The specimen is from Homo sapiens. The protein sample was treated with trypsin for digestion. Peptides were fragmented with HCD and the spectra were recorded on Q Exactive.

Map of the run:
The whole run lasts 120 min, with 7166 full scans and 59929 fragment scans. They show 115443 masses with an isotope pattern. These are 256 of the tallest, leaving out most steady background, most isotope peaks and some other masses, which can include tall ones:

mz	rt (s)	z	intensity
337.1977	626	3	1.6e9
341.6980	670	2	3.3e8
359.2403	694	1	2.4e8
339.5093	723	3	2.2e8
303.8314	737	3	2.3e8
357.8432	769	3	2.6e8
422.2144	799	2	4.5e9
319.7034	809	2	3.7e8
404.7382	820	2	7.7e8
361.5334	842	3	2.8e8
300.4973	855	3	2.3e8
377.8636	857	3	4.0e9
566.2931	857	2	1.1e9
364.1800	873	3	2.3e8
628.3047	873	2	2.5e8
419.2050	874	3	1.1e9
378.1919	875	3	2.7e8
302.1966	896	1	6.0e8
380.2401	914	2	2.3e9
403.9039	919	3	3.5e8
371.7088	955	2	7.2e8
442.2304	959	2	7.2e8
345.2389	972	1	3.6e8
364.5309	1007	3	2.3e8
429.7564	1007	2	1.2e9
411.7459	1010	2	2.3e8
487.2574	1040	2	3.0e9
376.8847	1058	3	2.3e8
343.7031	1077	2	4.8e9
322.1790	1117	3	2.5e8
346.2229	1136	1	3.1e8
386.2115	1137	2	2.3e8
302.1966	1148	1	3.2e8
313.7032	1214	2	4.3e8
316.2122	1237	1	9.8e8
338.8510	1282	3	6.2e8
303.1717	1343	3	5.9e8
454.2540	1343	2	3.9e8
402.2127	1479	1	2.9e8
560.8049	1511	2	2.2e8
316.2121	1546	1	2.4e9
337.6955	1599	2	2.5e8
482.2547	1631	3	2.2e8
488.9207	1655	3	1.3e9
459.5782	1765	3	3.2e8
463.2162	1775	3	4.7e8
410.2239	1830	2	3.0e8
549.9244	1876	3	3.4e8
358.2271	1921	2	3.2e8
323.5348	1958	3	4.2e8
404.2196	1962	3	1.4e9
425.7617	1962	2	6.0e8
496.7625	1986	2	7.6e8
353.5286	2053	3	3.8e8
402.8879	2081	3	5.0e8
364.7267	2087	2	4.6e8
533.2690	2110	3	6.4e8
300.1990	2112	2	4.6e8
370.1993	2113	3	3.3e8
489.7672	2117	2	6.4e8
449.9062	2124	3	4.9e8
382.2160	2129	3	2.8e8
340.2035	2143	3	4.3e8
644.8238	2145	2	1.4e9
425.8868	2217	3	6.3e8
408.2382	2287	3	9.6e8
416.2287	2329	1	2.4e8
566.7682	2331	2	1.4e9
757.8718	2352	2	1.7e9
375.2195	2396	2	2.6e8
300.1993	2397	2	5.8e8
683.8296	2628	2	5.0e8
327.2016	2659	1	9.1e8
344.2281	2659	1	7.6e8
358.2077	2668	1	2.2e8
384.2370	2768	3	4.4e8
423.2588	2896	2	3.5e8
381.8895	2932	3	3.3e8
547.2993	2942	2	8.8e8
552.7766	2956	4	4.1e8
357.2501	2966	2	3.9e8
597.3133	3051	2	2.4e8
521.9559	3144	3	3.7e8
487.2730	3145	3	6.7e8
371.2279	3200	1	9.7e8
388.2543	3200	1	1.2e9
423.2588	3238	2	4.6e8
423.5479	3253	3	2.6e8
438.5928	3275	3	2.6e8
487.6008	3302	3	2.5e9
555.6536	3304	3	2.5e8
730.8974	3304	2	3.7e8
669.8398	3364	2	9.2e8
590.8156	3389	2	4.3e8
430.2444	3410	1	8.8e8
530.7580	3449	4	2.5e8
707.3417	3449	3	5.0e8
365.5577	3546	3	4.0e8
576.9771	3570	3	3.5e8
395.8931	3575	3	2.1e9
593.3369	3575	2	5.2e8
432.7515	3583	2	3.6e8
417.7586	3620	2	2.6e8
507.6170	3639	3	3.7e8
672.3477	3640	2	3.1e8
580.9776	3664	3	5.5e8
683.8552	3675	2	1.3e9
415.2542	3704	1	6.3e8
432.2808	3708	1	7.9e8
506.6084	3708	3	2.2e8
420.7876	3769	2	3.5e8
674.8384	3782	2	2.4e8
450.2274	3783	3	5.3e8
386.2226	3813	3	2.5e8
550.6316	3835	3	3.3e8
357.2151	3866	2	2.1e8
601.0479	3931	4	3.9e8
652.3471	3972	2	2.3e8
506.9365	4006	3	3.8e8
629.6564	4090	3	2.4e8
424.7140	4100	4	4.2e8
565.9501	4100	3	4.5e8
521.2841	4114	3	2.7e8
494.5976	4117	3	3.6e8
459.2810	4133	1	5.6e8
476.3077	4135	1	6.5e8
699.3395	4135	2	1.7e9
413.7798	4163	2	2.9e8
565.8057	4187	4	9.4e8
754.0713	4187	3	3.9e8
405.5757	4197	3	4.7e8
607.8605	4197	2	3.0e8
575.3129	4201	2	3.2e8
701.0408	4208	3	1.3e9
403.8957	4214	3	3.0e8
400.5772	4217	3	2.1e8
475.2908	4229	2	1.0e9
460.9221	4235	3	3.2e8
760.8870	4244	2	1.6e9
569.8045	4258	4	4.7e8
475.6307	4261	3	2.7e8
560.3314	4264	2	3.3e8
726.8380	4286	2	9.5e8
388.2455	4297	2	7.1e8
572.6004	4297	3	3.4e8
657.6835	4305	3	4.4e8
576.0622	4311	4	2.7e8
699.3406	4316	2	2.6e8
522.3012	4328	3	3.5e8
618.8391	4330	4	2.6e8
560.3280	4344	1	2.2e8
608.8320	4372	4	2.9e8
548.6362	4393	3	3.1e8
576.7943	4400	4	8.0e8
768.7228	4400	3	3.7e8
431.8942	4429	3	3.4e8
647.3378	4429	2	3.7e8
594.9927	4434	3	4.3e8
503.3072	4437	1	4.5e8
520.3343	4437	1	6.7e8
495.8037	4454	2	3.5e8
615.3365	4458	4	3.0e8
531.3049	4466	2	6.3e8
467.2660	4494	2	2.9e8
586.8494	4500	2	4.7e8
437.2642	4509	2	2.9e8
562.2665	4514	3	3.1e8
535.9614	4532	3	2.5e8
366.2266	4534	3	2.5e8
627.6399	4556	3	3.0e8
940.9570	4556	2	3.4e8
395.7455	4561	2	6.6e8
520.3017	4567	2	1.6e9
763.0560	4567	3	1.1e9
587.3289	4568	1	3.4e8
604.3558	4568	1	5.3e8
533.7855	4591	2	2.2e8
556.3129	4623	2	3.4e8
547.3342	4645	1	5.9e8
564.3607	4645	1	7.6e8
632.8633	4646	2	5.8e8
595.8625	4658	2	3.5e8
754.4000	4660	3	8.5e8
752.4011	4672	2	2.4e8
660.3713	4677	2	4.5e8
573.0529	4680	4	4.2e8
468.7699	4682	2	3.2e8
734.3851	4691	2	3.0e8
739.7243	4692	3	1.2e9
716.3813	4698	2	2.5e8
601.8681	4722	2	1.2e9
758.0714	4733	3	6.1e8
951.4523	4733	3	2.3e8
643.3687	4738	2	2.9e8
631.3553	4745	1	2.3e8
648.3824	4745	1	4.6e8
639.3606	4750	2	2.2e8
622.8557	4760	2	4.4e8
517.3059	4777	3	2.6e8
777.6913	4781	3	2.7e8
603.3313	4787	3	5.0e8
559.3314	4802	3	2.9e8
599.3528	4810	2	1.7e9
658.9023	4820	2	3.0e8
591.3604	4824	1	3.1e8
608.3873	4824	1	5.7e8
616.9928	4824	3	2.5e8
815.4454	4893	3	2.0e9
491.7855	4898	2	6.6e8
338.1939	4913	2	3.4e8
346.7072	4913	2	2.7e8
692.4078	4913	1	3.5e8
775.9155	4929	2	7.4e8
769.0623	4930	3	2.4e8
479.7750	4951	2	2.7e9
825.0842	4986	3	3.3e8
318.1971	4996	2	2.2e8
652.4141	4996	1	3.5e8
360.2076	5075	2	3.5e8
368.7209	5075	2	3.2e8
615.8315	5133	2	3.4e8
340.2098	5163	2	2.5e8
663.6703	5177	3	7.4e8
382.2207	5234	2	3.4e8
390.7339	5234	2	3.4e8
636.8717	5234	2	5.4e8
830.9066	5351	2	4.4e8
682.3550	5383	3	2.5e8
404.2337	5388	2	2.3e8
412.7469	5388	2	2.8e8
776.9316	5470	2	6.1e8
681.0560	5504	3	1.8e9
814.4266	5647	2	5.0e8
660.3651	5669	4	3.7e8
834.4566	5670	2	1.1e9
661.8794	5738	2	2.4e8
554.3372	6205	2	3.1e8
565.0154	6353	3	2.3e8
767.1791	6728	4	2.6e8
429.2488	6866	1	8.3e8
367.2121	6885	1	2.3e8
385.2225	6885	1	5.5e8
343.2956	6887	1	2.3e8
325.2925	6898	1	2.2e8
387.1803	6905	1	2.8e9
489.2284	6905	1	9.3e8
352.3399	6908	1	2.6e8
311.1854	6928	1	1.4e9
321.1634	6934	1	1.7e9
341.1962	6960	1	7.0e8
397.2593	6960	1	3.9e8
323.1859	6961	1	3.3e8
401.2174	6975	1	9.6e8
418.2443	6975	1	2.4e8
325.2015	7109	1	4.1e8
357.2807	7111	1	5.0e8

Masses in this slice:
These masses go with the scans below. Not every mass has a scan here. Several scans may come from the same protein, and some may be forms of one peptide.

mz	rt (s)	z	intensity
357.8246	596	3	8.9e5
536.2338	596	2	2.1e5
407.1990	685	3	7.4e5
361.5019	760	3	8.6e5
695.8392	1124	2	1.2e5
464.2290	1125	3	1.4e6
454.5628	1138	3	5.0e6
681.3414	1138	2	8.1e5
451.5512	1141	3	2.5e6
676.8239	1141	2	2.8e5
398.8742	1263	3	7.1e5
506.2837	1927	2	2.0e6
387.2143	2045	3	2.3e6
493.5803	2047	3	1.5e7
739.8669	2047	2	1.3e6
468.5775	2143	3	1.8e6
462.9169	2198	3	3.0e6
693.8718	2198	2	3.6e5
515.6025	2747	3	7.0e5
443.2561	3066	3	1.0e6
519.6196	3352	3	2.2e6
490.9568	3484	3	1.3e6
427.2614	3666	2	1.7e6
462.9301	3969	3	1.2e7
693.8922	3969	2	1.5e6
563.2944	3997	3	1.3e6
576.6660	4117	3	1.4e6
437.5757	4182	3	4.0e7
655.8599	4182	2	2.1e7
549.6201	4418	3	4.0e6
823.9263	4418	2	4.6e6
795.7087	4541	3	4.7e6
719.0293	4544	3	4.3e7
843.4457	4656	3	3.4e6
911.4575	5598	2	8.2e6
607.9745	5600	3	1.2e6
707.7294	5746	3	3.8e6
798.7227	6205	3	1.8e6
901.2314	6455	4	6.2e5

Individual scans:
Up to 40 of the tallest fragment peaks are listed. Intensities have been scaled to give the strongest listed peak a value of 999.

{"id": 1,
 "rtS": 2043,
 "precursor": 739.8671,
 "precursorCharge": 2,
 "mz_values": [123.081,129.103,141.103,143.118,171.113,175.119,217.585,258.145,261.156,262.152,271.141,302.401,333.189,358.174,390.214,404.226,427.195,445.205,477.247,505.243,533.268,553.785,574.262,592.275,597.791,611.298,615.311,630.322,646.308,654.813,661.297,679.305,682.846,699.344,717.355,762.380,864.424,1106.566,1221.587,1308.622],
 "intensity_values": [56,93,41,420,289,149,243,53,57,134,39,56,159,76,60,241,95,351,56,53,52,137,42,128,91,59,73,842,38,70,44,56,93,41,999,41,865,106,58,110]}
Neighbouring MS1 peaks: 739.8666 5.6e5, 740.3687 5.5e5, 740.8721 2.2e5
Putative peptide: AVSDK[GG]FSPEAASR - 0.99
Source protein: Suppressor of tumorigenicity 7 protein (ST7, Q9NRC1)
Peak annotations: 175.119 y1 | 262.152 y2 | 333.189 y3 | 404.226 y4 | 533.268 y5 | 630.322 y6 | 717.355 y7 | 864.424 y8 | 1106.566 y9 | 553.785 y9²⁺ | 1221.587 y10 | 611.298 y10²⁺ | 1308.622 y11 | 654.813 y11²⁺ | 171.113 b2 | 258.145 b3 | 615.311 b5 | 762.380 b6 | 699.344 y7-H2O | 143.118 a2 | 358.174 internal-DK[GG] | 390.214 internal-K[GG]F | 427.195 internal-SDK[GG]-H2O | 445.205 internal-SDK[GG] | 477.247 internal-K[GG]FS | 505.243 internal-DK[GG]F | 592.275 internal-SDK[GG]F

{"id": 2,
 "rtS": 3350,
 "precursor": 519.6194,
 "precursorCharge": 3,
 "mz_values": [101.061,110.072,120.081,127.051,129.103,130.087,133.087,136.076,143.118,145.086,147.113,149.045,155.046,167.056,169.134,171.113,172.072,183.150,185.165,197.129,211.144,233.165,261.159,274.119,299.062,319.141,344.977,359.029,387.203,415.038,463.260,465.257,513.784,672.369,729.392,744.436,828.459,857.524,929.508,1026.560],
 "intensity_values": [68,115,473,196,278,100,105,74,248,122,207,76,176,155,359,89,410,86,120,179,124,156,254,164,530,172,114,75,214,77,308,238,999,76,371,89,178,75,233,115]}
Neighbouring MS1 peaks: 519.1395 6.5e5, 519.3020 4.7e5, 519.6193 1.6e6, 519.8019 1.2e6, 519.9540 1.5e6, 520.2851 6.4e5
Putative peptide: GNFLVPPEK[GG]SINK - 0.99
Source protein: Phytanoyl-CoA dioxygenase domain-containing protein 1 (PHYHD1, Q5SRE7)
Peak annotations: 147.113 y1 | 261.159 y2 | 929.508 y7 | 465.257 y7²⁺ | 1026.560 y8 | 513.784 y8²⁺ | 172.072 b2 | 319.141 b3 | 129.103 y1-H2O | 130.087 y1-NH3 | 155.046 b2-NH3 | 169.134 internal-VP-CO | 197.129 internal-VP | 120.081 immonium F

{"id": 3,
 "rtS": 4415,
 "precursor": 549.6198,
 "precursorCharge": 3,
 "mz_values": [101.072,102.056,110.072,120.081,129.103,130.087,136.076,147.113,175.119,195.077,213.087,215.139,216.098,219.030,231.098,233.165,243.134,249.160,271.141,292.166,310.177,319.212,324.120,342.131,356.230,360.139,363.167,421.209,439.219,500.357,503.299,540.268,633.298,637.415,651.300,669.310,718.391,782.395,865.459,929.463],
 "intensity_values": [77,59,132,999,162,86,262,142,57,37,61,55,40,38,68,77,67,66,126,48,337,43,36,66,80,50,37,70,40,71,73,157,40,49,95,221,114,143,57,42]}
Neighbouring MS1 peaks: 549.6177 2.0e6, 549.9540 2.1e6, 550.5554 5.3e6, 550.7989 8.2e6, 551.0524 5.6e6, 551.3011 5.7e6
Putative peptide: LK[GG]FSQFLETEYK - 0.99
Source protein: Glycogen phosphorylase, liver form (PYGL, P06737)
Peak annotations: 147.113 y1 | 310.177 y2 | 439.219 y3 | 540.268 y4 | 669.310 y5 | 782.395 y6 | 929.463 y7 | 356.230 b2 | 503.299 b3 | 718.391 b5 | 865.459 b6 | 129.103 y1-H2O | 130.087 y1-NH3 | 292.166 y2-H2O | 421.209 y3-H2O | 651.300 y5-H2O | 213.087 internal-ET-H2O | 215.139 internal-LE-CO | 216.098 internal-SQ | 231.098 internal-ET | 243.134 internal-LE | 342.131 internal-ETE-H2O | 360.139 internal-ETE | 363.167 internal-FSQ | 101.072 immonium Q | 102.056 immonium E | 120.081 immonium F | 136.076 immonium Y

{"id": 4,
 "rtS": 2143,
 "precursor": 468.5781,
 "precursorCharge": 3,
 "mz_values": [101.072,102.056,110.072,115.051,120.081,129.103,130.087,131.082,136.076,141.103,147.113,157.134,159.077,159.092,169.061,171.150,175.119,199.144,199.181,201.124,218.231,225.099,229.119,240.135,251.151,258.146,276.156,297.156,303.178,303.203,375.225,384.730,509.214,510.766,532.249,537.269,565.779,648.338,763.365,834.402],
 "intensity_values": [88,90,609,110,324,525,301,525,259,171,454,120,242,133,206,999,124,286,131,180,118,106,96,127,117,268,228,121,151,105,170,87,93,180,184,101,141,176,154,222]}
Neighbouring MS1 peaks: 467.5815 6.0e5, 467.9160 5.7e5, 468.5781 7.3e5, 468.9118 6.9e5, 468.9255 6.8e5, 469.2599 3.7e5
Putative peptide: VVEK[GG]ADSWVEK - 0.99
Source protein: Cell cycle and apoptosis regulator protein 2 (CCAR2, Q8N163)
Peak annotations: 147.113 y1 | 276.156 y2 | 375.225 y3 | 648.338 y5 | 763.365 y6 | 834.402 y7 | 199.144 b2 | 129.103 y1-H2O | 130.087 y1-NH3 | 258.146 y2-H2O | 171.150 a2 | 102.056 immonium E | 159.092 immonium W

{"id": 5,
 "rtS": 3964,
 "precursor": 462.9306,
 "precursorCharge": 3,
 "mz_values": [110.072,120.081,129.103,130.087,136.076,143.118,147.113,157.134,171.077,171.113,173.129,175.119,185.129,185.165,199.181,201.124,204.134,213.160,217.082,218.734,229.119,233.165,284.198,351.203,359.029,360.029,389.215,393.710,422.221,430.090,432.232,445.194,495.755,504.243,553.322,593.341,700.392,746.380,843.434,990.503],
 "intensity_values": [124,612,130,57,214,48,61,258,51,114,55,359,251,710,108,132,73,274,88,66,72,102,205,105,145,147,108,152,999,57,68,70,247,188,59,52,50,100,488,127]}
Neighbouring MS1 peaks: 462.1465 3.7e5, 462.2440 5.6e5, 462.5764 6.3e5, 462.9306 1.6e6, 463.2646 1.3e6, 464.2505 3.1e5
Putative peptide: IVALFPK[GG]DVDR - 0.99
Source protein: Glycogen phosphorylase, liver form (PYGL, P06737)
Peak annotations: 175.119 y1 | 389.215 y3 | 504.243 y4 | 746.380 y5 | 843.434 y6 | 422.221 y6²⁺ | 990.503 y7 | 495.755 y7²⁺ | 213.160 b2 | 284.198 b3 | 185.165 a2 | 143.118 internal-VA-CO | 157.134 internal-AL-CO | 171.113 internal-VA | 185.129 internal-AL | 120.081 immonium F

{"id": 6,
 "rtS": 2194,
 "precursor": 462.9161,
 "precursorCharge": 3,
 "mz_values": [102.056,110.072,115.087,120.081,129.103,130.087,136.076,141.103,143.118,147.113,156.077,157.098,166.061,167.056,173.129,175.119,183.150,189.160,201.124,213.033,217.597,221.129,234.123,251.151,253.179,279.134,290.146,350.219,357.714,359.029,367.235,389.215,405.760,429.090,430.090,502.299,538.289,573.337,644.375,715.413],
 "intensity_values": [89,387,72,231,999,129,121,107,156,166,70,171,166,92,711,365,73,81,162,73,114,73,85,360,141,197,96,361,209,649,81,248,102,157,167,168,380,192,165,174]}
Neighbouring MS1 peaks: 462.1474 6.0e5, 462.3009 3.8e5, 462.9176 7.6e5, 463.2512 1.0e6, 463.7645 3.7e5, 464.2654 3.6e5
Putative peptide: GVSGEK[GG]AAALVDR - 0.99
Source protein: Structure-specific endonuclease subunit MUS81 (MUS81, Q96NY9)
Peak annotations: 175.119 y1 | 290.146 y2 | 389.215 y3 | 502.299 y4 | 573.337 y5 | 644.375 y6 | 715.413 y7 | 157.098 b2 | 129.103 a2 | 102.056 immonium E

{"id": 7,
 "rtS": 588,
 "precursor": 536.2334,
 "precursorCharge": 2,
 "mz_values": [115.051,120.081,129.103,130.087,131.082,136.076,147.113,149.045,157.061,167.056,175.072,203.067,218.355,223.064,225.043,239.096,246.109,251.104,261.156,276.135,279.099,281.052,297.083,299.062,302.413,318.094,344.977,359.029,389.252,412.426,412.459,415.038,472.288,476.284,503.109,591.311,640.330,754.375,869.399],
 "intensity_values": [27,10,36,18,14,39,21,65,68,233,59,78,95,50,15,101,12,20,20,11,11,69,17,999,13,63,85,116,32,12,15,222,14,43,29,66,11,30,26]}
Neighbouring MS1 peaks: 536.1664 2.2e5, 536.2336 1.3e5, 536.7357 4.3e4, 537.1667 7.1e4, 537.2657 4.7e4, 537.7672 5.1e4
Putative peptide: SDDYDSK[GG]K - 0.99
Source protein: Cell cycle and apoptosis regulator protein 2 (CCAR2, Q8N163)
Peak annotations: 147.113 y1 | 389.252 y2 | 476.284 y3 | 591.311 y4 | 754.375 y5 | 869.399 y6 | 203.067 b2 | 318.094 b3 | 129.103 y1-H2O | 130.087 y1-NH3 | 175.072 a2 | 136.076 immonium Y

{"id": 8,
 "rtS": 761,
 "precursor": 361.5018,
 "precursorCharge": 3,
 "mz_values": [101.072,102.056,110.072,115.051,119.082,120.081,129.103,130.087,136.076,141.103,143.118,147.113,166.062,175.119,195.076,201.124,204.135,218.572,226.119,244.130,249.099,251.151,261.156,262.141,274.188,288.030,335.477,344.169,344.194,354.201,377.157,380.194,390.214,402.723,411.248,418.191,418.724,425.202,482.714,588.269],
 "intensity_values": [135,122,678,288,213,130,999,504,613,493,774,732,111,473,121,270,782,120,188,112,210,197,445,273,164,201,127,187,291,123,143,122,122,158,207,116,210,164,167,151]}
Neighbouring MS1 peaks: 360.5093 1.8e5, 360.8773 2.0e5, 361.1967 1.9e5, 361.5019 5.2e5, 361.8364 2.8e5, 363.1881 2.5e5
Putative peptide: TQQHYYDK - 0.85
Source protein: Glycogen phosphorylase, liver form (PYGL, P06737)
Peak annotations: 147.113 y1 | 262.141 y2 | 425.202 y3 | 588.269 y4 | 129.103 y1-H2O | 130.087 y1-NH3 | 244.130 y2-H2O | 418.191 y6-H2O²⁺ | 482.714 y7-NH3²⁺ | 101.072 immonium Q | 110.072 immonium H | 136.076 immonium Y

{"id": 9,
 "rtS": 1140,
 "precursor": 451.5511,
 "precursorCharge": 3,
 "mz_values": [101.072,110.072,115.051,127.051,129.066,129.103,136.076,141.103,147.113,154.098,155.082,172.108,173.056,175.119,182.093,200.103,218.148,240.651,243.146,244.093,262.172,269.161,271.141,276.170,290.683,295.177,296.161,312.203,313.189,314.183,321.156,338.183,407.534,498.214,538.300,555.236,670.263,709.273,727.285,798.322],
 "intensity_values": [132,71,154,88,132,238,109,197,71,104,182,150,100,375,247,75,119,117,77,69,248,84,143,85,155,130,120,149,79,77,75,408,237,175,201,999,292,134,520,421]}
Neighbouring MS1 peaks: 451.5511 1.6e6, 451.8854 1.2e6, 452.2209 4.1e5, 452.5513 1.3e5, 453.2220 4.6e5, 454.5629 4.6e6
Putative peptide: QALK[GG]AGDGC[Carbamidomethyl]YR - 0.99
Source protein: Suppressor of tumorigenicity 7 protein (ST7, Q9NRC1)
Peak annotations: 175.119 y1 | 338.183 y2 | 498.214 y3 | 555.236 y4 | 670.263 y5 | 727.285 y6 | 798.322 y7 | 200.103 b2 | 313.189 b3 | 321.156 y2-NH3 | 709.273 y6-H2O | 182.093 b2-H2O | 295.177 b3-H2O | 296.161 b3-NH3 | 538.300 b4-NH3 | 269.161 b4-H2O²⁺ | 101.072 a1 | 172.108 a2 | 129.066 internal-AG | 173.056 internal-GD | 244.093 internal-AGD | 314.183 internal-K[GG]A | 136.076 immonium Y

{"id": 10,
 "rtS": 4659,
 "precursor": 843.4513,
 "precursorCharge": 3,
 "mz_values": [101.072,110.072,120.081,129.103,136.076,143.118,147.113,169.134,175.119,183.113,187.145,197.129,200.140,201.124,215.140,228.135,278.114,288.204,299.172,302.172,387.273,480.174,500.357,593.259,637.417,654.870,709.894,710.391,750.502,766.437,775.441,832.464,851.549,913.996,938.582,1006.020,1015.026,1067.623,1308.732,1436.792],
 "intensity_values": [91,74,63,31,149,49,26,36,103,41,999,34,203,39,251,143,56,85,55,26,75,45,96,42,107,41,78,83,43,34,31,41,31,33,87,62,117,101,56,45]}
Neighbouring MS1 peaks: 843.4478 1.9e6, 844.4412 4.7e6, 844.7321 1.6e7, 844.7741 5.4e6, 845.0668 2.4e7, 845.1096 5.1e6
Putative peptide: no reliable match

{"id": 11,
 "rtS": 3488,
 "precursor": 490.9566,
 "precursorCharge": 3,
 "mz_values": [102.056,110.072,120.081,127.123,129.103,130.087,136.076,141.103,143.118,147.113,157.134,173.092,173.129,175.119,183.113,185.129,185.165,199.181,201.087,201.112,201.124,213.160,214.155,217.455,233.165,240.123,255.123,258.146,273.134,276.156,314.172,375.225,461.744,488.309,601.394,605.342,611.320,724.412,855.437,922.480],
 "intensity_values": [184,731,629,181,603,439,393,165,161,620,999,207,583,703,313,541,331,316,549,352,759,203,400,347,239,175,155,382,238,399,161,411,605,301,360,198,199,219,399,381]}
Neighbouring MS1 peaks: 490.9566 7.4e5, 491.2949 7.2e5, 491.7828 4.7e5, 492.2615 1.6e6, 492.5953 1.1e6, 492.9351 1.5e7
Putative peptide: LAEVNTK[GG]LLVEK - 0.99
Source protein: Ankyrin repeat domain-containing protein 26 (ANKRD26, Q9UPS8)
Peak annotations: 147.113 y1 | 276.156 y2 | 375.225 y3 | 488.309 y4 | 601.394 y5 | 185.129 b2 | 314.172 b3 | 129.103 y1-H2O | 130.087 y1-NH3 | 258.146 y2-H2O | 157.134 a2 | 102.056 immonium E

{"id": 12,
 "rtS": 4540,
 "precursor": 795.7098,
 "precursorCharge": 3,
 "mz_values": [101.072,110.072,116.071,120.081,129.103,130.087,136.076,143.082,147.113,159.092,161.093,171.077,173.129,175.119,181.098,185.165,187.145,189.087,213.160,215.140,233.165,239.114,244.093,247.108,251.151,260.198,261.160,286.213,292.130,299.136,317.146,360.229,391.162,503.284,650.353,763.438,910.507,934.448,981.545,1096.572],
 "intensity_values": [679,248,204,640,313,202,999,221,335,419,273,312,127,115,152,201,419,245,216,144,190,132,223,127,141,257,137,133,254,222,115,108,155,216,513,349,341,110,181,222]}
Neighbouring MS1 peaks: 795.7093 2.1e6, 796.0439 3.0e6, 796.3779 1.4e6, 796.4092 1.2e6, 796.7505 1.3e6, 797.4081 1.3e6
Putative peptide: STQYM[Oxidation]K[GG]EYQDAFLFNELK - 0.99
Source protein: RuvB-like 2 (RUVBL2, Q9Y230)
Peak annotations: 147.113 y1 | 260.198 y2 | 503.284 y4 | 650.353 y5 | 763.438 y6 | 910.507 y7 | 981.545 y8 | 1096.572 y9 | 189.087 b2 | 317.146 b3 | 129.103 y1-H2O | 130.087 y1-NH3 | 171.077 b2-H2O | 299.136 b3-H2O | 161.093 a2 | 233.165 internal-FL-CO | 244.093 internal-QD | 261.160 internal-FL | 292.130 internal-QY | 391.162 internal-FNE | 101.072 immonium Q | 120.081 immonium F | 136.076 immonium Y

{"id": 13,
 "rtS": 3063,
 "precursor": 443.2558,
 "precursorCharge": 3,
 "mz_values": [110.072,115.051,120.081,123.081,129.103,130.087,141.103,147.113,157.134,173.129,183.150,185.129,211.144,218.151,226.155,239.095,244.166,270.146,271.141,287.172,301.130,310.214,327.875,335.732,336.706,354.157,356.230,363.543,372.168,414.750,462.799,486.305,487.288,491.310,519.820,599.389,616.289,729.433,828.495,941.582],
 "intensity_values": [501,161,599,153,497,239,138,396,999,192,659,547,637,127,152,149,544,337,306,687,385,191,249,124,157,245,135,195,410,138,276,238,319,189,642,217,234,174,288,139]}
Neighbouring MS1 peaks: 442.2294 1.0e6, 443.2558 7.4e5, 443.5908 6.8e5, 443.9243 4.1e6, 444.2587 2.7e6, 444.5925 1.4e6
Putative peptide: HYAPFLLK[GG]PK - 0.99
Source protein: Protein patched homolog 1 (PTCH1, Q13635)
Peak annotations: 147.113 y1 | 244.166 y2 | 486.305 y3 | 599.389 y4 | 301.130 b2 | 372.168 b3 | 616.289 b5 | 129.103 y1-H2O | 130.087 y1-NH3 | 226.155 y2-H2O | 354.157 b3-H2O | 110.072 immonium H | 120.081 immonium F

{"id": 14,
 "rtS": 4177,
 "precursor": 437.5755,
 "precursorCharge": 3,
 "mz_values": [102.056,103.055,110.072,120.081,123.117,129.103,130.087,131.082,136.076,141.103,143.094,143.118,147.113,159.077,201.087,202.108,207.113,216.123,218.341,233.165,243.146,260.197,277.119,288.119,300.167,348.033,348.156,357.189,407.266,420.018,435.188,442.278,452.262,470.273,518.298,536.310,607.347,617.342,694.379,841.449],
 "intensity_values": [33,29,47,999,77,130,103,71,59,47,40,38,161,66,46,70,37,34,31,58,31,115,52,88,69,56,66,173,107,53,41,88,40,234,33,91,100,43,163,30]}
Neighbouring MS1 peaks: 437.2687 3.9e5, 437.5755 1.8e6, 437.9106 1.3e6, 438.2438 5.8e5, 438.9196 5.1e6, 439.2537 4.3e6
Putative peptide: K[GG]GGIFSAEFLK - 0.99
Source protein: BCL2/adenovirus E1B 19 kDa protein-interacting protein 3 (BNIP3, Q12983) (or a close relative)
Peak annotations: 147.113 y1 | 260.197 y2 | 407.266 y3 | 536.310 y4 | 607.347 y5 | 694.379 y6 | 841.449 y7 | 300.167 b2 | 357.189 b3 | 470.273 b4 | 617.342 b5 | 129.103 y1-H2O | 130.087 y1-NH3 | 518.298 y4-H2O | 452.262 b4-H2O | 442.278 a4 | 131.082 internal-SA-CO | 159.077 internal-SA | 201.087 internal-AE | 277.119 internal-EF | 288.119 internal-SAE | 348.156 internal-AEF | 435.188 internal-FSAE | 102.056 immonium E | 120.081 immonium F

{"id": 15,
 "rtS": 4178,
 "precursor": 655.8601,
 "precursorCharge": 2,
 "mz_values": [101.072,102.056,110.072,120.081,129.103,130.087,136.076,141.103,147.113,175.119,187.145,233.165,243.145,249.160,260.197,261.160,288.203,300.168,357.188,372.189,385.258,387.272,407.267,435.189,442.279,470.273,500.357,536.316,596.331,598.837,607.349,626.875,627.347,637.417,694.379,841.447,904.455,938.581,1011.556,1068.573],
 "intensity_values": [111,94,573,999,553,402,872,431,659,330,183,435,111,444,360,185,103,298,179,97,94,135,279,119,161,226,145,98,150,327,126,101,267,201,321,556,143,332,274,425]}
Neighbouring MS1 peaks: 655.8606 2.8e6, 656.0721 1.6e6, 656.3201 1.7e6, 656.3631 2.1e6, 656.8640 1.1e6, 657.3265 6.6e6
The same neutral mass as scan 14, in a different charge state and at about the same time. Shared peaks include scan 14's b4, y1, y2, y3, y4, y5, y6 and y7.
Putative peptide: K[GG]GGIFSAEFLK - 0.99
Source protein: BCL2/adenovirus E1B 19 kDa protein-interacting protein 3 (BNIP3, Q12983) (or a close relative)
Peak annotations: 147.113 y1 | 260.197 y2 | 407.267 y3 | 536.316 y4 | 607.349 y5 | 694.379 y6 | 841.447 y7 | 1011.556 y9 | 1068.573 y10 | 300.168 b2 | 357.188 b3 | 470.273 b4 | 904.455 b8 | 129.103 y1-H2O | 130.087 y1-NH3 | 442.279 a4 | 233.165 internal-IF-CO | 261.160 internal-IF | 435.189 internal-FSAE | 102.056 immonium E | 120.081 immonium F

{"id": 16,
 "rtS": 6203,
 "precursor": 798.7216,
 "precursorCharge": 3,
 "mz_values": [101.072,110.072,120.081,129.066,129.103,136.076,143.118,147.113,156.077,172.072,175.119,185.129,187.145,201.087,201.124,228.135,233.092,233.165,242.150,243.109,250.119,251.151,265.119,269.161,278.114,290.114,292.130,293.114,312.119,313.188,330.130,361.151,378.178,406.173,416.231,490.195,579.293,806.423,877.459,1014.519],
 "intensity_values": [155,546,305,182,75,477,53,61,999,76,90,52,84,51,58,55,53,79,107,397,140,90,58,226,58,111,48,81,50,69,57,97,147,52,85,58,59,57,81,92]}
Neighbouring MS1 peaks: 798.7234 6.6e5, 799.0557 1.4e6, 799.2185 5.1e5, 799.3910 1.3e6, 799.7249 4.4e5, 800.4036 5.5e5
Putative peptide: AGNYEEALQLYQHAVQYFLH - 0.99
Source protein: Vacuolar protein sorting-associated protein 4B (VPS4B, O75351)
Peak annotations: 156.077 y1 | 269.161 y2 | 416.231 y3 | 579.293 y4 | 806.423 y6 | 877.459 y7 | 1014.519 y8 | 129.066 b2 | 243.109 b3 | 406.173 b4 | 251.151 y2-H2O | 101.072 a2 | 378.178 a4 | 172.072 internal-GN | 185.129 internal-AL | 201.087 internal-EA | 228.135 internal-VQ | 242.150 internal-LQ | 250.119 internal-NY-CO | 265.119 internal-YE-CO | 278.114 internal-NY | 292.130 internal-YQ | 293.114 internal-YE | 312.119 internal-EEA-H2O | 313.188 internal-ALQ | 330.130 internal-EEA | 110.072 immonium H | 120.081 immonium F | 136.076 immonium Y

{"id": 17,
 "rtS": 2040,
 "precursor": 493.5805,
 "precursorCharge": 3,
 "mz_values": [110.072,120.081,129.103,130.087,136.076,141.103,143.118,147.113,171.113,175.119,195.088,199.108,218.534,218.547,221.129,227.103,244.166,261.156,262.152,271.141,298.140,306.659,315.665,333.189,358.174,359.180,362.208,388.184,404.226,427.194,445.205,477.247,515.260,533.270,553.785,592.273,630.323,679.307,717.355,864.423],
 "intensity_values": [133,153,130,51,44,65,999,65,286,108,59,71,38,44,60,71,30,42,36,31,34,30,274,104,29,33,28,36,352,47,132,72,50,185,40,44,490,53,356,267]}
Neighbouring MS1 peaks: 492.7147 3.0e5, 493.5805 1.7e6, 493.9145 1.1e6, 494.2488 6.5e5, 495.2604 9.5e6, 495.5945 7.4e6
Same neutral mass as scan 1, at another charge and at about the same time. Recurring here: scan 1's y2, y3, y4, y5, y6, y7, y8 and y9²⁺.
Putative peptide: AVSDK[GG]FSPEAASR - 0.99
Source protein: Suppressor of tumorigenicity 7 protein (ST7, Q9NRC1)
Peak annotations: 175.119 y1 | 262.152 y2 | 333.189 y3 | 404.226 y4 | 533.270 y5 | 630.323 y6 | 315.665 y6²⁺ | 717.355 y7 | 359.180 y7²⁺ | 864.423 y8 | 553.785 y9²⁺ | 171.113 b2 | 515.260 y5-H2O | 306.659 y6-H2O²⁺ | 143.118 a2 | 199.108 internal-PE-CO | 227.103 internal-PE | 298.140 internal-PEA | 358.174 internal-DK[GG] | 427.194 internal-SDK[GG]-H2O | 445.205 internal-SDK[GG] | 477.247 internal-K[GG]FS | 592.273 internal-SDK[GG]F | 120.081 immonium F

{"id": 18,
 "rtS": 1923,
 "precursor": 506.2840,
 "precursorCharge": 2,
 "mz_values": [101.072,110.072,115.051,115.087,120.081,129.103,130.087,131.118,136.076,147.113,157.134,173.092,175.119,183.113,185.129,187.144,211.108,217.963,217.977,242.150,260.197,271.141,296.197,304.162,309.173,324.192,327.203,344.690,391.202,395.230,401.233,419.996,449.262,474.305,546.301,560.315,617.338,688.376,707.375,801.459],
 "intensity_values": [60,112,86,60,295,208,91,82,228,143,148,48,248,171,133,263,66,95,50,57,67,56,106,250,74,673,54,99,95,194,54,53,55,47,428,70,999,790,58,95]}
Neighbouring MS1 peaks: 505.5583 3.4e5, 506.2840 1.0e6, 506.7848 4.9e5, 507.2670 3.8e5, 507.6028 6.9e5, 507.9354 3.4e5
Putative peptide: [Gln->pyro-Glu]-QVLAAK[GG]ER - 0.99
Source protein: Tumor protein D54 (TPD52L2, O43399)
Peak annotations: 175.119 y1 | 304.162 y2 | 546.301 y3 | 617.338 y4 | 309.173 y4²⁺ | 688.376 y5 | 344.690 y5²⁺ | 801.459 y6 | 401.233 y6²⁺ | 211.108 b2 | 324.192 b3 | 395.230 b4 | 183.113 a2 | 296.197 a3 | 157.134 internal-LA-CO | 185.129 internal-LA | 101.072 immonium Q

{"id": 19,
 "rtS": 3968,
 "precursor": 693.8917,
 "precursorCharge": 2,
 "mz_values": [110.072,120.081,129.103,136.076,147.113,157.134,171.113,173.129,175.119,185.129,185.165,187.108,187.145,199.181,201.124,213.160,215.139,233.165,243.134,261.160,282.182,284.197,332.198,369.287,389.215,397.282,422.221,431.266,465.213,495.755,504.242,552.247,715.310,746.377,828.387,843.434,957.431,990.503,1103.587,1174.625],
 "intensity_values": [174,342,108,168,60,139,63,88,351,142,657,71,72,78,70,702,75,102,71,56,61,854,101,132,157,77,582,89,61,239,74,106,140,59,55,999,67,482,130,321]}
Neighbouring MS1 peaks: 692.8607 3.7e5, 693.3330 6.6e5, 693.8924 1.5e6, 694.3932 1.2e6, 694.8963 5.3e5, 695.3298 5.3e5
Same neutral mass as scan 5, in a different charge state and at about the same time. Recurring here: scan 5's y1, y3, y4, y5, y6, y6²⁺, y7 and y7²⁺.
Putative peptide: IVALFPK[GG]DVDR - 0.99
Source protein: Glycogen phosphorylase, liver form (PYGL, P06737)
Peak annotations: 175.119 y1 | 389.215 y3 | 504.242 y4 | 746.377 y5 | 843.434 y6 | 422.221 y6²⁺ | 990.503 y7 | 495.755 y7²⁺ | 1103.587 y8 | 1174.625 y9 | 213.160 b2 | 284.197 b3 | 397.282 b4 | 185.165 a2 | 369.287 a4 | 157.134 internal-AL-CO | 171.113 internal-VA | 185.129 internal-AL | 233.165 internal-LF-CO | 261.160 internal-LF | 332.198 internal-ALF | 431.266 internal-VALF | 120.081 immonium F

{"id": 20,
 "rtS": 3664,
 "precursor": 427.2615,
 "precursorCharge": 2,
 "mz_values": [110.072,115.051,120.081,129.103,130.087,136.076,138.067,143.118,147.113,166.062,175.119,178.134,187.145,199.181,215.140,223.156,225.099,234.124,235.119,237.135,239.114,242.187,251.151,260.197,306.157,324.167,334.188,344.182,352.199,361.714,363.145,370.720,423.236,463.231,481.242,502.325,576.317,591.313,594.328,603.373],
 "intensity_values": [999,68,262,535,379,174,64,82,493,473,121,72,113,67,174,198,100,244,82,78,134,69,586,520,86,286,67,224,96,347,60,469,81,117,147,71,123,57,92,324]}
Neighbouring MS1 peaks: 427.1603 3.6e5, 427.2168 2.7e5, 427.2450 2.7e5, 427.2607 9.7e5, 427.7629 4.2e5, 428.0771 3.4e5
Putative peptide: IHTLELK - 0.80
Source protein: Cell cycle and apoptosis regulator protein 2 (CCAR2, Q8N163), if the peptide is right
Peak annotations: 147.113 y1 | 260.197 y2 | 502.325 y4 | 603.373 y5 | 370.720 y6²⁺ | 251.151 b2 | 352.199 b3 | 594.328 b5 | 129.103 y1-H2O | 130.087 y1-NH3 | 242.187 y2-H2O | 361.714 y6-H2O²⁺ | 334.188 b3-H2O | 576.317 b5-H2O | 223.156 a2 | 187.145 internal-TL-CO | 215.140 internal-TL | 239.114 internal-HT | 344.182 internal-TLE | 481.242 internal-HTLE | 110.072 immonium H

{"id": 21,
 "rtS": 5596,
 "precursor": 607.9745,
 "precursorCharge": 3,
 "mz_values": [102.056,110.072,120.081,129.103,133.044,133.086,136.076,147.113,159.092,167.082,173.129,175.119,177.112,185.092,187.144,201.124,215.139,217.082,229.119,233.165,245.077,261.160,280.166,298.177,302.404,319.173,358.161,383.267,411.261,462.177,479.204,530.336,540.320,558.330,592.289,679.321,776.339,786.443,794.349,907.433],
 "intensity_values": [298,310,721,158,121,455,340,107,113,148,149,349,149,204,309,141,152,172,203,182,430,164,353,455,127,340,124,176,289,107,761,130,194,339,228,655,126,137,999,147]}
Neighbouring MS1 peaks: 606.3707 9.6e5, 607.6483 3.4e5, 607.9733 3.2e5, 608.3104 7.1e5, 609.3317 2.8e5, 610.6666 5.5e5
Putative peptide: PSIIFIDEIDSLC[Carbamidomethyl]GSR - 0.99
Source protein: Vacuolar protein sorting-associated protein 4B (VPS4B, O75351)
Peak annotations: 175.119 y1 | 319.173 y3 | 479.204 y4 | 592.289 y5 | 679.321 y6 | 794.349 y7 | 907.433 y8 | 185.092 b2 | 298.177 b3 | 411.261 b4 | 558.330 b5 | 786.443 b7 | 462.177 y4-NH3 | 776.339 y7-H2O | 167.082 b2-H2O | 280.166 b3-H2O | 540.320 b5-H2O | 383.267 a4 | 530.336 a5 | 173.129 internal-SI-CO | 201.124 internal-SI | 217.082 internal-DE-CO | 229.119 internal-ID | 233.165 internal-IF-CO | 245.077 internal-DE | 261.160 internal-IF | 358.161 internal-IDE | 102.056 immonium E | 120.081 immonium F | 133.044 immonium C(cam)

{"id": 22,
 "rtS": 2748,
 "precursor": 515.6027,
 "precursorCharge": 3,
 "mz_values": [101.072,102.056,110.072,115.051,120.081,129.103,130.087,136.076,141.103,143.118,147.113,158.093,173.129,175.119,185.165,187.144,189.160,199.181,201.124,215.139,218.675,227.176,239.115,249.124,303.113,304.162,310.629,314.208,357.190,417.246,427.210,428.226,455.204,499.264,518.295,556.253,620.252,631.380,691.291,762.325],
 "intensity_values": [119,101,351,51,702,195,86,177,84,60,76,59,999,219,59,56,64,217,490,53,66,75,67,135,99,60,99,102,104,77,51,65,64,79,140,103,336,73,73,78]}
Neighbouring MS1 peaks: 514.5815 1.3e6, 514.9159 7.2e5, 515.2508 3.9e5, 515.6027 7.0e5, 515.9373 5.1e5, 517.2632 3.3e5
Putative peptide: TVIIGGK[GG]AAPGYHM[Oxidation] - 0.65; else TVIIGGK[GG]AAPGYH[Oxidation]M - 0.10
Source protein: Glycogen phosphorylase, liver form (PYGL, P06737), if the peptide is right
Peak annotations, taking the likeliest candidate: 303.113 y2 | 620.252 y5 | 310.629 y5²⁺ | 691.291 y6 | 762.325 y7 | 201.124 b2 | 314.208 b3 | 102.056 y1-CH4SO | 239.115 y2-CH4SO | 556.253 y5-CH4SO | 173.129 a2 | 115.051 internal-GG | 199.181 internal-II-CO | 227.176 internal-II | 357.190 internal-GGK[GG] | 428.226 internal-GGK[GG]A | 455.204 internal-PGYH | 110.072 immonium H | 136.076 immonium Y

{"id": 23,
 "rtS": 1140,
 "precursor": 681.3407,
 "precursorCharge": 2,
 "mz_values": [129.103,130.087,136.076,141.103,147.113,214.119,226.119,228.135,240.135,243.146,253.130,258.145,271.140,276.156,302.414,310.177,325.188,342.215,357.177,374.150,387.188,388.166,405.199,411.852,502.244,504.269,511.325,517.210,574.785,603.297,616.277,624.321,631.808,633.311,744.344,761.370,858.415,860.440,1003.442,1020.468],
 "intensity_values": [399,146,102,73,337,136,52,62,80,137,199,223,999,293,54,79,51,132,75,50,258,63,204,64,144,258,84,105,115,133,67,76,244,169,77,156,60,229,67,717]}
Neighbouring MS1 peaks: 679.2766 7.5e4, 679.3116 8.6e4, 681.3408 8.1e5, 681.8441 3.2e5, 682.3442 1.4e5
Putative peptide: VK[GG]C[Carbamidomethyl]VQEVEEK - 0.99
Source protein: Programmed cell death protein 7 (PDCD7, Q8N8D1)
Peak annotations: 147.113 y1 | 276.156 y2 | 405.199 y3 | 504.269 y4 | 633.311 y5 | 761.370 y6 | 860.440 y7 | 1020.468 y8 | 631.808 y9²⁺ | 342.215 b2 | 502.244 b3 | 858.415 b6 | 129.103 y1-H2O | 130.087 y1-NH3 | 258.145 y2-H2O | 387.188 y3-H2O | 744.344 y6-NH3 | 1003.442 y8-NH3 | 325.188 b2-NH3 | 228.135 internal-VQ | 357.177 internal-VQE | 388.166 internal-C[Carbamidomethyl]VQ | 517.210 internal-C[Carbamidomethyl]VQE

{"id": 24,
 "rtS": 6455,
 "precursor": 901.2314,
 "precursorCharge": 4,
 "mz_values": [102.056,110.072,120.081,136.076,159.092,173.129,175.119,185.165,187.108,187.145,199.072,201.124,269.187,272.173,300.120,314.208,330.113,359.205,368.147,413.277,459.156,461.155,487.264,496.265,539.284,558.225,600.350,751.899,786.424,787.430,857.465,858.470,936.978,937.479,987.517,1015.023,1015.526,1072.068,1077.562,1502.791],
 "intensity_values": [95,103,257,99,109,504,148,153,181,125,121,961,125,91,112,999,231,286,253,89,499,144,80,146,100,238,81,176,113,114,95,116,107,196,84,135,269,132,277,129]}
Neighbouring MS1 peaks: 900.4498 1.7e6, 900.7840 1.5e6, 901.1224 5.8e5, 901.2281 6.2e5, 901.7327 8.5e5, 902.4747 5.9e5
Putative peptide: SLLVPSDFLSVHLSWLSAFPLSQPFSLHHPSR - 0.90
Source protein: Cell cycle and apoptosis regulator protein 2 (CCAR2, Q8N163)
Peak annotations: 175.119 y1 | 359.205 y3 | 496.265 y4 | 1077.562 y9 | 539.284 y9²⁺ | 1502.791 y13 | 751.899 y13²⁺ | 201.124 b2 | 314.208 b3 | 413.277 b4 | 173.129 a2 | 187.108 internal-SV | 300.120 internal-PSD | 110.072 immonium H | 120.081 immonium F | 159.092 immonium W

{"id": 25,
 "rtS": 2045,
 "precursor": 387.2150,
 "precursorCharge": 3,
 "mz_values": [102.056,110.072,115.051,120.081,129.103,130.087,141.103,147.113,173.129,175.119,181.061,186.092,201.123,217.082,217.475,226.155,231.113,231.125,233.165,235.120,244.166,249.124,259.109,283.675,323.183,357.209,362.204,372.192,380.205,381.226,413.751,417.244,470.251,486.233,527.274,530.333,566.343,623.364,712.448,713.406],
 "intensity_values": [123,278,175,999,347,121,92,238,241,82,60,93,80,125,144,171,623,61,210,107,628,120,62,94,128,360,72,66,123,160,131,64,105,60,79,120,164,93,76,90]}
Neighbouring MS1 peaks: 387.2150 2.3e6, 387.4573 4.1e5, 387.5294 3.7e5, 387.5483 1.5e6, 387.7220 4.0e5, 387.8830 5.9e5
Putative peptide: EFLFK[GG]HPK - 0.99
Source protein: BCL2/adenovirus E1B 19 kDa protein-interacting protein 3 (BNIP3, Q12983)
Peak annotations: 147.113 y1 | 244.166 y2 | 381.226 y3 | 623.364 y4 | 129.103 y1-H2O | 130.087 y1-NH3 | 226.155 y2-H2O | 259.109 b2-H2O | 372.192 b3-H2O | 102.056 a1 | 249.124 a2 | 362.204 a3 | 235.120 internal-HP | 380.205 internal-K[GG]H | 527.274 internal-FK[GG]H | 110.072 immonium H | 120.081 immonium F

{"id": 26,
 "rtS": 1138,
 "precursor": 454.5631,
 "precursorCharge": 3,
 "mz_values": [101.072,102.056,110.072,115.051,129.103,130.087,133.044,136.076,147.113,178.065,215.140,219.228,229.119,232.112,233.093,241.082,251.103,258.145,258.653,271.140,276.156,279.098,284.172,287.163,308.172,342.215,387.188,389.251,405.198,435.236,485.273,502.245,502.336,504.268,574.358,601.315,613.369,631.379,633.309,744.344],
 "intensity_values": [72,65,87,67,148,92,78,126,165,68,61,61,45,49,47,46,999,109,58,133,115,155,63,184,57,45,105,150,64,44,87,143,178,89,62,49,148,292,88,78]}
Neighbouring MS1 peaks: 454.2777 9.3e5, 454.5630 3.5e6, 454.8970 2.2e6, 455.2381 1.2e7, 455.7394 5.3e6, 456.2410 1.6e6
Same neutral mass as scan 23, in a different charge state and at about the same time. Shared peaks include scan 23's b2, b3, y1, y2, y3, y4 and y5.
Putative peptide: VK[GG]C[Carbamidomethyl]VQEVEEK - 0.99
Source protein: Programmed cell death protein 7 (PDCD7, Q8N8D1)
Peak annotations: 147.113 y1 | 276.156 y2 | 405.198 y3 | 504.268 y4 | 633.309 y5 | 342.215 b2 | 502.245 b3 | 601.315 b4 | 129.103 y1-H2O | 130.087 y1-NH3 | 258.145 y2-H2O | 387.188 y3-H2O | 744.344 y6-NH3 | 101.072 immonium Q | 102.056 immonium E | 133.044 immonium C(cam)

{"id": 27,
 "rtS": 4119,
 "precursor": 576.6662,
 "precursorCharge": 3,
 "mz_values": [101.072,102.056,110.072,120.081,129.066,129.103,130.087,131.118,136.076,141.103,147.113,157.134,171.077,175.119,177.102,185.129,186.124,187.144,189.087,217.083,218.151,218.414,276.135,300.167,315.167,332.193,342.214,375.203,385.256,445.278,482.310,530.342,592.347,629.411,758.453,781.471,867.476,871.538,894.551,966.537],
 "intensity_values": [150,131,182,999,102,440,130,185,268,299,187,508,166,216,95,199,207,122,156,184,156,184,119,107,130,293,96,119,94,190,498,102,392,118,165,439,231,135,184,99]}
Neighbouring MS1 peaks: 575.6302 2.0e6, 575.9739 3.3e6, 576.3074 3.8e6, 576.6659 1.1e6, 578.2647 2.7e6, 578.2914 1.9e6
Putative peptide: LQSGTAYLLGK[GG]PPLR - 0.90
Source protein: Protein patched homolog 1 (PTCH1, Q13635)
Peak annotations: 175.119 y1 | 385.256 y3 | 482.310 y4 | 781.471 y6 | 894.551 y7 | 101.072 immonium Q | 136.076 immonium Y

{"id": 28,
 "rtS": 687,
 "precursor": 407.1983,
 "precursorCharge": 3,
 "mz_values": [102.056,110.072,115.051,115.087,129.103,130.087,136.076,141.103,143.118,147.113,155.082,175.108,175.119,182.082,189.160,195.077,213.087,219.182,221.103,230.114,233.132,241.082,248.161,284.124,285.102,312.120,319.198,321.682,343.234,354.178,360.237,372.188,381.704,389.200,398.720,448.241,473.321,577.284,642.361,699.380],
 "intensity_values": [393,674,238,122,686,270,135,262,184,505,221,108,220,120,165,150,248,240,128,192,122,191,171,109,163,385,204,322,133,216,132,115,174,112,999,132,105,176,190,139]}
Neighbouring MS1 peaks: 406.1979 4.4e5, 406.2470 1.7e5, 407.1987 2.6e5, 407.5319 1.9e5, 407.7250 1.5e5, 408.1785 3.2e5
Putative peptide: EEAAK[GG]EEATK - 0.95
Source protein: Cell cycle and apoptosis regulator protein 2 (CCAR2, Q8N163)
Peak annotations: 147.113 y1 | 248.161 y2 | 319.198 y3 | 448.241 y4 | 577.284 y5 | 129.103 y1-H2O | 130.087 y1-NH3 | 241.082 b2-H2O | 312.120 b3-H2O | 102.056 a1

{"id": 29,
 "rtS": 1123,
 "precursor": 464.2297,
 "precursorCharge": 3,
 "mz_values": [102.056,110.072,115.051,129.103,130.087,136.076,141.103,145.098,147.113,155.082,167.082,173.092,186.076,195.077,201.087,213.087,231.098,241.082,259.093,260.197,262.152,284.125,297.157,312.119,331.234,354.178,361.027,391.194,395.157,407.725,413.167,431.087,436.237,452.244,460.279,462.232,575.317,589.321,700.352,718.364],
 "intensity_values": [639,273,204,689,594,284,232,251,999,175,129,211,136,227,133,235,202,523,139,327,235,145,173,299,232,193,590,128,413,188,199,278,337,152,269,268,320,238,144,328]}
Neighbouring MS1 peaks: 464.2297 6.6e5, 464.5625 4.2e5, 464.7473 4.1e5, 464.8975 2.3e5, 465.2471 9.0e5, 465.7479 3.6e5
Putative peptide: EEATK[GG]EEEAIK - 0.99
Source protein: Cell cycle and apoptosis regulator protein 2 (CCAR2, Q8N163)
Peak annotations: 147.113 y1 | 260.197 y2 | 331.234 y3 | 460.279 y4 | 589.321 y5 | 718.364 y6 | 259.093 b2 | 129.103 y1-H2O | 130.087 y1-NH3 | 700.352 y6-H2O | 241.082 b2-H2O | 312.119 b3-H2O | 413.167 b4-H2O | 102.056 a1 | 231.098 a2 | 145.098 internal-AT-CO | 155.082 internal-AT-H2O | 173.092 internal-AT | 201.087 internal-EA

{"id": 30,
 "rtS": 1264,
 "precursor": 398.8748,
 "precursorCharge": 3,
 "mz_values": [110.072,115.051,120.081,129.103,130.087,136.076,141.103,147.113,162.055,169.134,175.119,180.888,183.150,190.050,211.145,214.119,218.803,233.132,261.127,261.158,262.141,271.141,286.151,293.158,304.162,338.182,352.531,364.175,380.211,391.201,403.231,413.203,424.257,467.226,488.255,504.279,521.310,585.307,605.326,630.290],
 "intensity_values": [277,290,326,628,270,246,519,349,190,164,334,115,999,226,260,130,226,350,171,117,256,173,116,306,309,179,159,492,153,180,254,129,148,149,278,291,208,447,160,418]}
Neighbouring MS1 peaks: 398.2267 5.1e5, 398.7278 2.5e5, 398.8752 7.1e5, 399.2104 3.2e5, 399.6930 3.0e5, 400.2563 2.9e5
Putative peptide: M[Oxidation]IESLTK[GG]DK - 0.80
Source protein: RuvB-like 2 (RUVBL2, Q9Y230), if the peptide is right
Peak annotations: 147.113 y1 | 262.141 y2 | 504.279 y3 | 605.326 y4 | 261.127 b2 | 129.103 y1-H2O | 130.087 y1-NH3 | 413.203 b4-CH4SO | 233.132 a2

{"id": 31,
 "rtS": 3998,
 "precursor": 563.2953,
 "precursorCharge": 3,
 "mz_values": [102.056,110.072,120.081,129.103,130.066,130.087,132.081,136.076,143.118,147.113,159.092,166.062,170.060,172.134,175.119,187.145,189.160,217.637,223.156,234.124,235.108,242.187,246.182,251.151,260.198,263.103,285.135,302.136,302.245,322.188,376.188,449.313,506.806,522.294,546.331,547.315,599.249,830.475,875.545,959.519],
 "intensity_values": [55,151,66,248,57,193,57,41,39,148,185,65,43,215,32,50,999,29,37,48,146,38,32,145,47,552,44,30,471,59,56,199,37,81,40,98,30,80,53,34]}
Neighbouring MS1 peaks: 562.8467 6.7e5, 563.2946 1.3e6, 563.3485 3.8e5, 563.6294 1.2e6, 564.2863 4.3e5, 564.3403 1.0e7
Putative peptide: WSDVAGLEGAK[GG]EALK - 0.90
Source protein: Vacuolar protein sorting-associated protein 4B (VPS4B, O75351)
Peak annotations: 147.113 y1 | 260.198 y2 | 830.475 y7 | 959.519 y8 | 129.103 y1-H2O | 130.087 y1-NH3 | 242.187 y2-H2O | 102.056 immonium E | 159.092 immonium W

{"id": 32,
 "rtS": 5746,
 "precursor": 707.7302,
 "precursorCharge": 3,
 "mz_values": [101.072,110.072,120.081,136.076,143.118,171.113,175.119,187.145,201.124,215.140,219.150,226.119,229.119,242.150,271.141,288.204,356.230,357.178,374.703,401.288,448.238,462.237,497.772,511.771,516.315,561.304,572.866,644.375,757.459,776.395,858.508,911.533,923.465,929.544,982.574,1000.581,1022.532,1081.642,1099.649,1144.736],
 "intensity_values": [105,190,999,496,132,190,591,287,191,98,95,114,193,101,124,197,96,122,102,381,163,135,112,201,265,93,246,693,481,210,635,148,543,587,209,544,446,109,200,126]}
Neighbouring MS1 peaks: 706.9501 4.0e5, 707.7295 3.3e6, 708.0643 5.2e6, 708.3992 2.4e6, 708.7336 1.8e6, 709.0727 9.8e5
Putative peptide: LK[GG]QEYFVVAATLQDIIR - 0.99
Source protein: Glycogen phosphorylase, liver form (PYGL, P06737) (or a close relative)
Peak annotations: 175.119 y1 | 288.204 y2 | 401.288 y3 | 516.315 y4 | 644.375 y5 | 757.459 y6 | 858.508 y7 | 929.544 y8 | 1000.581 y9 | 1099.649 y10 | 356.230 b2 | 776.395 b5 | 923.465 b6 | 462.237 b6²⁺ | 1022.532 b7 | 511.771 b7²⁺ | 561.304 b8²⁺ | 911.533 y8-H2O | 982.574 y9-H2O | 1081.642 y10-H2O | 143.118 internal-VA-CO | 171.113 internal-VA | 187.145 internal-TL-CO | 201.124 internal-DI-CO | 215.140 internal-TL | 229.119 internal-DI | 242.150 internal-LQ | 357.178 internal-LQD | 101.072 immonium Q | 120.081 immonium F | 136.076 immonium Y

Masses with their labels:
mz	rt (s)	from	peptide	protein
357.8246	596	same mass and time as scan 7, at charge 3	SDDYDSK[GG]K	CCAR2
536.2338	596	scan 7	SDDYDSK[GG]K	CCAR2
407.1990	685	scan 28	EEAAK[GG]EEATK	CCAR2
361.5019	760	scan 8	TQQHYYDK	PYGL
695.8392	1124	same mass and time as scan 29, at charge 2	EEATK[GG]EEEAIK	CCAR2
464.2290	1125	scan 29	EEATK[GG]EEEAIK	CCAR2
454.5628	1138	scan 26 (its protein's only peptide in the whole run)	VK[GG]C[Carbamidomethyl]VQEVEEK	PDCD7 (rests on one peptide)
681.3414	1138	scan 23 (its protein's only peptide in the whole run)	VK[GG]C[Carbamidomethyl]VQEVEEK	PDCD7 (rests on one peptide)
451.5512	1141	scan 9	QALK[GG]AGDGC[Carbamidomethyl]YR	ST7
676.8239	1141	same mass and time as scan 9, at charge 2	QALK[GG]AGDGC[Carbamidomethyl]YR	ST7
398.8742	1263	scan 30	M[Oxidation]IESLTK[GG]DK (uncertain)	RUVBL2, if the peptide is right
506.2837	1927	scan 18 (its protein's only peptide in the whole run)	[Gln->pyro-Glu]-QVLAAK[GG]ER	TPD52L2 (rests on one peptide)
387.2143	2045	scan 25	EFLFK[GG]HPK	BNIP3
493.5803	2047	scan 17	AVSDK[GG]FSPEAASR	ST7
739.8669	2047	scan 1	AVSDK[GG]FSPEAASR	ST7
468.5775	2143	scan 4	VVEK[GG]ADSWVEK	CCAR2
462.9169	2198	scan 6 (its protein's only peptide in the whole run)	GVSGEK[GG]AAALVDR	MUS81 (rests on one peptide)
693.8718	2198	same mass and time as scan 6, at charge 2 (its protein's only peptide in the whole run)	GVSGEK[GG]AAALVDR	MUS81 (rests on one peptide)
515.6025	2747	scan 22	TVIIGGK[GG]AAPGYHM[Oxidation] (uncertain)	PYGL, if the peptide is right
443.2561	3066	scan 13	HYAPFLLK[GG]PK	PTCH1
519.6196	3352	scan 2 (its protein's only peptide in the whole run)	GNFLVPPEK[GG]SINK	PHYHD1 (rests on one peptide)
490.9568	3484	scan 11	LAEVNTK[GG]LLVEK	ANKRD26
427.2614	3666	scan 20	IHTLELK (uncertain)	CCAR2, if the peptide is right
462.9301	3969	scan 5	IVALFPK[GG]DVDR	PYGL
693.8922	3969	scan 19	IVALFPK[GG]DVDR	PYGL
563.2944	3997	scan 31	WSDVAGLEGAK[GG]EALK	VPS4B
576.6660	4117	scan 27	LQSGTAYLLGK[GG]PPLR	PTCH1
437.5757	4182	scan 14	K[GG]GGIFSAEFLK	BNIP3 (or a close relative)
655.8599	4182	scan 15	K[GG]GGIFSAEFLK	BNIP3 (or a close relative)
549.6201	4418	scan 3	LK[GG]FSQFLETEYK	PYGL
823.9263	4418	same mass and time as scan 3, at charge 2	LK[GG]FSQFLETEYK	PYGL
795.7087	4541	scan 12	STQYM[Oxidation]K[GG]EYQDAFLFNELK	RUVBL2
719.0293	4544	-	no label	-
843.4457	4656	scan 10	no label	-
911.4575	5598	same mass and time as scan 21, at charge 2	PSIIFIDEIDSLC[Carbamidomethyl]GSR	VPS4B
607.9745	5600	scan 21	PSIIFIDEIDSLC[Carbamidomethyl]GSR	VPS4B
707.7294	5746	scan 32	LK[GG]QEYFVVAATLQDIIR	PYGL (or a close relative)
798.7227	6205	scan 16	AGNYEEALQLYQHAVQYFLH	VPS4B
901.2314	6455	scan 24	SLLVPSDFLSVHLSWLSAFPLSQPFSLHHPSR	CCAR2

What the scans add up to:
- Scans 1, 9 and 17: 2 peptides of Suppressor of tumorigenicity 7 protein (ST7, Q9NRC1). These scans cover residues 262-272 and 380-392 of its 585 residues.
- Scans 3, 5, 8, 19 and 32: 4 peptides of Glycogen phosphorylase, liver form (PYGL, P06737). These scans cover residues 71-78, 294-310, 415-425 and 544-555 of its 847 residues. 1 of the peptides could also come from a close relative. Scan 22 may belong here too.
- Scans 4, 7, 24, 28 and 29: 5 peptides of Cell cycle and apoptosis regulator protein 2 (CCAR2, Q8N163). These scans cover residues 195-202, 249-280, 576-591 and 906-916 of its 923 residues. Scan 20 may belong here too.
- Scans 13 and 27: 2 peptides of Protein patched homolog 1 (PTCH1, Q13635). These scans cover residues 241-255 and 739-748 of its 1447 residues.
- Scans 14, 15 and 25: 2 peptides of BCL2/adenovirus E1B 19 kDa protein-interacting protein 3 (BNIP3, Q12983). These scans cover residues 131-138 and 153-163 of its 194 residues. 1 of the peptides could also come from a close relative.
- Scans 16, 21 and 31: 3 peptides of Vacuolar protein sorting-associated protein 4B (VPS4B, O75351). These scans cover residues 24-43, 133-147 and 228-243 of its 444 residues.